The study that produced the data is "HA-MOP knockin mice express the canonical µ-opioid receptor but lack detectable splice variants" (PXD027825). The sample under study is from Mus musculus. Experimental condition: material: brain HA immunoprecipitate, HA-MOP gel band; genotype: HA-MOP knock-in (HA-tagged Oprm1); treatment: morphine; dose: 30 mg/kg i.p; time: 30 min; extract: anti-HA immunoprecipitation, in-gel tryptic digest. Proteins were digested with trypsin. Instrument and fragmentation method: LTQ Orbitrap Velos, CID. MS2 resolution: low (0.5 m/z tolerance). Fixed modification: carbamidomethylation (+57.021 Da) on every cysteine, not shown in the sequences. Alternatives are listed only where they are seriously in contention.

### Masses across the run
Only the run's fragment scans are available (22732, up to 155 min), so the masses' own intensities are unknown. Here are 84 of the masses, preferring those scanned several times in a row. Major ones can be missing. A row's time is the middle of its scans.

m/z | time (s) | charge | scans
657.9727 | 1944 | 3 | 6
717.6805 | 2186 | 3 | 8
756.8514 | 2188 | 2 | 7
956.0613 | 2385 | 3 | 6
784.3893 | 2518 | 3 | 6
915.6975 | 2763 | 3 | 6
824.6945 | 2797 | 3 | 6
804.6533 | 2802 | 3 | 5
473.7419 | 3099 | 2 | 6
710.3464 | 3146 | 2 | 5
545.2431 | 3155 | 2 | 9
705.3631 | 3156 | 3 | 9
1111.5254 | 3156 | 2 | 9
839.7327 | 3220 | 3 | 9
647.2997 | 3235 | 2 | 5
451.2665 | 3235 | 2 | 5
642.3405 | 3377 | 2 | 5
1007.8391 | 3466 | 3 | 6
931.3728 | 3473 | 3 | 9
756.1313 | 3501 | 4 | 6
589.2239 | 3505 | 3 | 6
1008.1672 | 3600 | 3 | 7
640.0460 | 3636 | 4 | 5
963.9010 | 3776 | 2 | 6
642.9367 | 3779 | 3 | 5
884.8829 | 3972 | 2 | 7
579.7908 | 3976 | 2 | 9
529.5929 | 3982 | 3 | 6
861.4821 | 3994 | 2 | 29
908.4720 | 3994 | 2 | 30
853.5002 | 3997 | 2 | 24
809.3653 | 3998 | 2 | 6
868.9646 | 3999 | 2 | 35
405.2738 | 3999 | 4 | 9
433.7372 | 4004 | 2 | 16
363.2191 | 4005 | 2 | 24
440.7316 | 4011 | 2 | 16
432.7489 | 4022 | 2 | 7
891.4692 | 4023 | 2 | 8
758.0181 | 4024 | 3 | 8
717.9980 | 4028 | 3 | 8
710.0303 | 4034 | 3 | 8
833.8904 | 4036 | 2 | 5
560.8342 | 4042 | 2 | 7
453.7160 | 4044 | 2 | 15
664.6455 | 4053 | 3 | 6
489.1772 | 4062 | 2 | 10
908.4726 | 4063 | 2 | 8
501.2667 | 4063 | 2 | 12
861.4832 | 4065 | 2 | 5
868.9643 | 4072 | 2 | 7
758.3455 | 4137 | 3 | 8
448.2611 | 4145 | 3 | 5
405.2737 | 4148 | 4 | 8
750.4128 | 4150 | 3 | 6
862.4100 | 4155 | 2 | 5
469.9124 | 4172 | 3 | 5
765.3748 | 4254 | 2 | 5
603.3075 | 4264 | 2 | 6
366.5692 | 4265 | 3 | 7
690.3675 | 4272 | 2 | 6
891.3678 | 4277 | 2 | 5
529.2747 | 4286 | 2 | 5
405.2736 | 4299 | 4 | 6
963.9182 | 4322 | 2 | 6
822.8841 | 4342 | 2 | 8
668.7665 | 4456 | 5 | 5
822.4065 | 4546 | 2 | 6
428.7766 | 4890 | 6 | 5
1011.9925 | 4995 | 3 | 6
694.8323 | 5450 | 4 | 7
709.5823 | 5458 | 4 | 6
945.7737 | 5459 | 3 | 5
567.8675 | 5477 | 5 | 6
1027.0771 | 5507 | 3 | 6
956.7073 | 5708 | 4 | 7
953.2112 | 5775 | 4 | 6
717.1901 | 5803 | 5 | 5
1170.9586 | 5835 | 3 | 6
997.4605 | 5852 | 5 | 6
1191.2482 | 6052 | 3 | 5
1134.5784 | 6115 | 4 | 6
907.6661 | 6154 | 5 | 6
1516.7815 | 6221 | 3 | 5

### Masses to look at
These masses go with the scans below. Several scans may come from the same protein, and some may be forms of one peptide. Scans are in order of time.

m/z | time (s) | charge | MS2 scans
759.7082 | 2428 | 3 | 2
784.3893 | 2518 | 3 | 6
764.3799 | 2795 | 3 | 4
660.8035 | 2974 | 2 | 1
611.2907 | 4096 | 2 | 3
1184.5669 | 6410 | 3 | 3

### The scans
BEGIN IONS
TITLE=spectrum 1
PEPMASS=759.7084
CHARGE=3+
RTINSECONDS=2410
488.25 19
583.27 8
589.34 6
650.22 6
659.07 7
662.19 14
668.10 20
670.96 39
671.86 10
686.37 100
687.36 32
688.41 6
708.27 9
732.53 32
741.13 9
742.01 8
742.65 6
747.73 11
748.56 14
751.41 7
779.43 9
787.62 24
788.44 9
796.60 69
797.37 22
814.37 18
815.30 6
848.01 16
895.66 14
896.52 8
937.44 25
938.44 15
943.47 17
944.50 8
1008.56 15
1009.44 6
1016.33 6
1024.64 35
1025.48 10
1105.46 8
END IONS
Top candidate: TKPQQPAGEPATQEQPTPESR
Chance of being right: 0.99
Marked peaks:
488.25	y4
583.27	b5
589.34	y5
659.07	b13-18^2
668.10	b13^2
670.96	y12^2
686.37	y6
687.36	y6 iso1
732.53	b14^2
751.41	b7
787.62	b15-18^2
796.60	b15^2
814.37	y7
815.30	y7 iso1
848.01	y16^2
895.66	b17^2
937.44	b9
938.44	b9 iso1
943.47	y8
944.50	y8 iso1
1008.56	b19^2
1024.64	y19^2
1105.46	b11

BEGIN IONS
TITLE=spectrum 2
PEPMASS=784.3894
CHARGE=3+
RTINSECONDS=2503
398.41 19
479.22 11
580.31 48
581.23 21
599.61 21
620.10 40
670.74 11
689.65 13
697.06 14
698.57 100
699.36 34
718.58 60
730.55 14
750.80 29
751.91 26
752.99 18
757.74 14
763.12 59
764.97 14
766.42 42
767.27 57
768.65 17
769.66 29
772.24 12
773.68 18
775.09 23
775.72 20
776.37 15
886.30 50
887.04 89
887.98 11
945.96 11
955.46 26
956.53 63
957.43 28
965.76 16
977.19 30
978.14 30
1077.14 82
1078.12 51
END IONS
Top candidate: TPPQRPPPQGGPGQPQ[Deamidated]GM[Oxidation]QPPGK
Chance of being right: 0.40
Competing matches: TPPQRPPPQGGPGQPQGM[Oxidation]Q[Deamidated]PPGK (confidence 0.10); TPPQRPPPQGGPGQ[Deamidated]PQGM[Oxidation]QPPGK (confidence 0.10); anything else (confidence 0.40)
Positional isomers that this scan does not fully resolve.
Marked peaks (first sequence):
398.41	y4
580.31	b5
581.23	b5 iso1
620.10	y12^2
689.65	b14-18^2
698.57	b14^2
718.58	y21^3
730.55	y7
886.30	y18^2
956.53	y9
957.43	y9 iso1
1077.14	y21^2

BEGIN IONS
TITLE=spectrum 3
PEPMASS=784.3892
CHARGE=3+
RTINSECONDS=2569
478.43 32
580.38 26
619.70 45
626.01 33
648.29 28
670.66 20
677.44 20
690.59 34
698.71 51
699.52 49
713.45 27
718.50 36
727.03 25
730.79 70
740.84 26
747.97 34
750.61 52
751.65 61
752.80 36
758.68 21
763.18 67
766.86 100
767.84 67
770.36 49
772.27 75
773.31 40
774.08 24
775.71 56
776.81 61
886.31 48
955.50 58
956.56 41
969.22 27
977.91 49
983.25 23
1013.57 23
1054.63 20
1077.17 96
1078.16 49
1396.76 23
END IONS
Top candidate: TPPQRPPPQGGPGQ[Deamidated]PQGM[Oxidation]QPPGK
Chance of being right: 0.70
Competing matches: TPPQRPPPQ[Deamidated]GGPGQPQGM[Oxidation]QPPGK (confidence 0.05); anything else (confidence 0.25)
Positional isomers that this scan does not fully resolve.
Marked peaks (first sequence):
478.43	y9^2
580.38	b5
619.70	y12^2
648.29	y13^2
677.44	b6
698.71	b14^2
713.45	y7-17
718.50	y21^3
740.84	y15^2
886.31	y18^2
955.50	y9
956.56	y9 iso1
977.91	b19^2
1077.17	y21^2
1396.76	b14

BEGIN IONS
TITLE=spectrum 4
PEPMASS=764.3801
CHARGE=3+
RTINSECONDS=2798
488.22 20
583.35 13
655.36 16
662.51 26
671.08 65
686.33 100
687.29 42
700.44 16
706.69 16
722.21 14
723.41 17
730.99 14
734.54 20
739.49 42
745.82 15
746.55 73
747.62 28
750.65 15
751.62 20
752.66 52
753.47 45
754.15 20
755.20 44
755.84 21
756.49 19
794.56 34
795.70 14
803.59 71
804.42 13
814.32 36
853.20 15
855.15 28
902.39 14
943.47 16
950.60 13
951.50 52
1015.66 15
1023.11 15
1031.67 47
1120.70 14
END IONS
Against scan 1, the neutral mass is about 14.02 Da heavier. The peaks in common include scan 1's b5, y4, y6, y7, y8 and y12^2. Shifted by that mass, divided by the ion's charge: that scan's b9 to 951.50, b14^2 to 739.49, b15^2 to 803.59, b17^2 to 902.39, b19^2 to 1015.66.
Top candidate: TKPQQPAGE[Methyl]PATQEQPTPESR
Chance of being right: 0.80
Competing matches: anything else (confidence 0.20)
Marked peaks:
488.22	y4
583.35	b5
671.08	y12^2
686.33	y6
687.29	y6 iso1
723.41	a7
739.49	b14^2
794.56	b15-18^2
803.59	b15^2
814.32	y7
855.15	y16^2
902.39	b17^2
943.47	y8
951.50	b9
1015.66	b19^2
1031.67	y19^2

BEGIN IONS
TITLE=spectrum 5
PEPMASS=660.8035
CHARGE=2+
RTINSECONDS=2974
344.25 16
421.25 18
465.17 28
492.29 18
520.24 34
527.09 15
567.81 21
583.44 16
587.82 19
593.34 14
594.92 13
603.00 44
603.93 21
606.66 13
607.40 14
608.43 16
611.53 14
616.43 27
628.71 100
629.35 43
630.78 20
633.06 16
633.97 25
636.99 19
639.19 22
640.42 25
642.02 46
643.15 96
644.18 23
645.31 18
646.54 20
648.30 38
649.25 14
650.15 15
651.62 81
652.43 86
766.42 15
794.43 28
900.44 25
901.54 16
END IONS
Top candidate: not identified

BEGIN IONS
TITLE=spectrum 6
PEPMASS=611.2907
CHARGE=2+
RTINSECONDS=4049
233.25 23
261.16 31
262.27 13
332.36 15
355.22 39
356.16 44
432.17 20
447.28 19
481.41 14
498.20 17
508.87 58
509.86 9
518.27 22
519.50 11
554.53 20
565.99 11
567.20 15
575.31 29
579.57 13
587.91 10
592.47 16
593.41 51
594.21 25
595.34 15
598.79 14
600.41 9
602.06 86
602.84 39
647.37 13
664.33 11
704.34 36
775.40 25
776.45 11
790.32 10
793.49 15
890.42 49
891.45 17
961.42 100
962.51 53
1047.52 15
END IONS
Top candidate: LFADAEE[Methyl]EQR
Chance of being right: 0.85
Competing matches: LFADAEEE[Methyl]QR (confidence 0.05)
Positional isomers that this scan does not fully resolve.
Marked peaks (first sequence):
233.25	a2
261.16	b2
332.36	b3
432.17	y3
447.28	b4
481.41	y8^2
518.27	b5
575.31	y4
602.06	p-18^2
647.37	b6
704.34	y5
775.40	y6
776.45	y6 iso1
790.32	b7
890.42	y7
891.45	y7 iso1
961.42	y8
962.51	y8 iso1
1047.52	b9

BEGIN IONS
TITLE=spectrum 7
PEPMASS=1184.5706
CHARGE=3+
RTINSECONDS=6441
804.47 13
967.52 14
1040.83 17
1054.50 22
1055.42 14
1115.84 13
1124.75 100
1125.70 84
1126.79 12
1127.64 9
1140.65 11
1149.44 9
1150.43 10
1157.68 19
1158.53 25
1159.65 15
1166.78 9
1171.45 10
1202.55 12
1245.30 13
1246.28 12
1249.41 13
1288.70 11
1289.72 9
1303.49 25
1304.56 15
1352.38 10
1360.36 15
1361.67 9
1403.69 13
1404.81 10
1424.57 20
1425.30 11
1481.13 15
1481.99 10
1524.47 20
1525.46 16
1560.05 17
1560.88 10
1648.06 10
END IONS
Top candidate: GDFLASLEN[Deamidated]DIKPAFGTNQEDYASYIM[Oxidation]NGIIK
Chance of being right: 0.40
Competing matches: GDFLASLENDIKPAFGTN[Deamidated]QEDYASYIM[Oxidation]NGIIK (confidence 0.25); GDFLASLENDIKPAFGTNQ[Deamidated]EDYASYIM[Oxidation]NGIIK (confidence 0.10); anything else (confidence 0.25)
Positional isomers that this scan does not fully resolve.
Marked peaks (first sequence):
804.47	y7
967.52	y8
1040.83	y18^2 or y28^3
1054.50	y9
1055.42	y9 iso1
1124.75	y20^2
1158.53	b11-18
1159.65	b11-18 iso1
1245.30	y22^2
1288.70	y11
1289.72	y11 iso1
1360.36	y24^2
1403.69	y12
1404.81	y12 iso1
1424.57	y25^2
1481.13	y26^2

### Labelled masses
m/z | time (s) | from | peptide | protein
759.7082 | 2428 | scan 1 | TKPQQPAGEPATQEQPTPESR | Rph3a
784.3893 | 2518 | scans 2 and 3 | TPPQRPPPQGGPGQ[Deamidated]PQGM[Oxidation]QPPGK (uncertain) | Syn2, if the peptide is right
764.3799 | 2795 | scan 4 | TKPQQPAGE[Methyl]PATQEQPTPESR (uncertain) | Rph3a, if the peptide is right
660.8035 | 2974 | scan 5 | not assigned | -
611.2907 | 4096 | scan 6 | LFADAEE[Methyl]EQR (site uncertain) | Nsf
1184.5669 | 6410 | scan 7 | GDFLASLEN[Deamidated]DIKPAFGTNQEDYASYIM[Oxidation]NGIIK (only a guess) | Nsf, if the peptide is right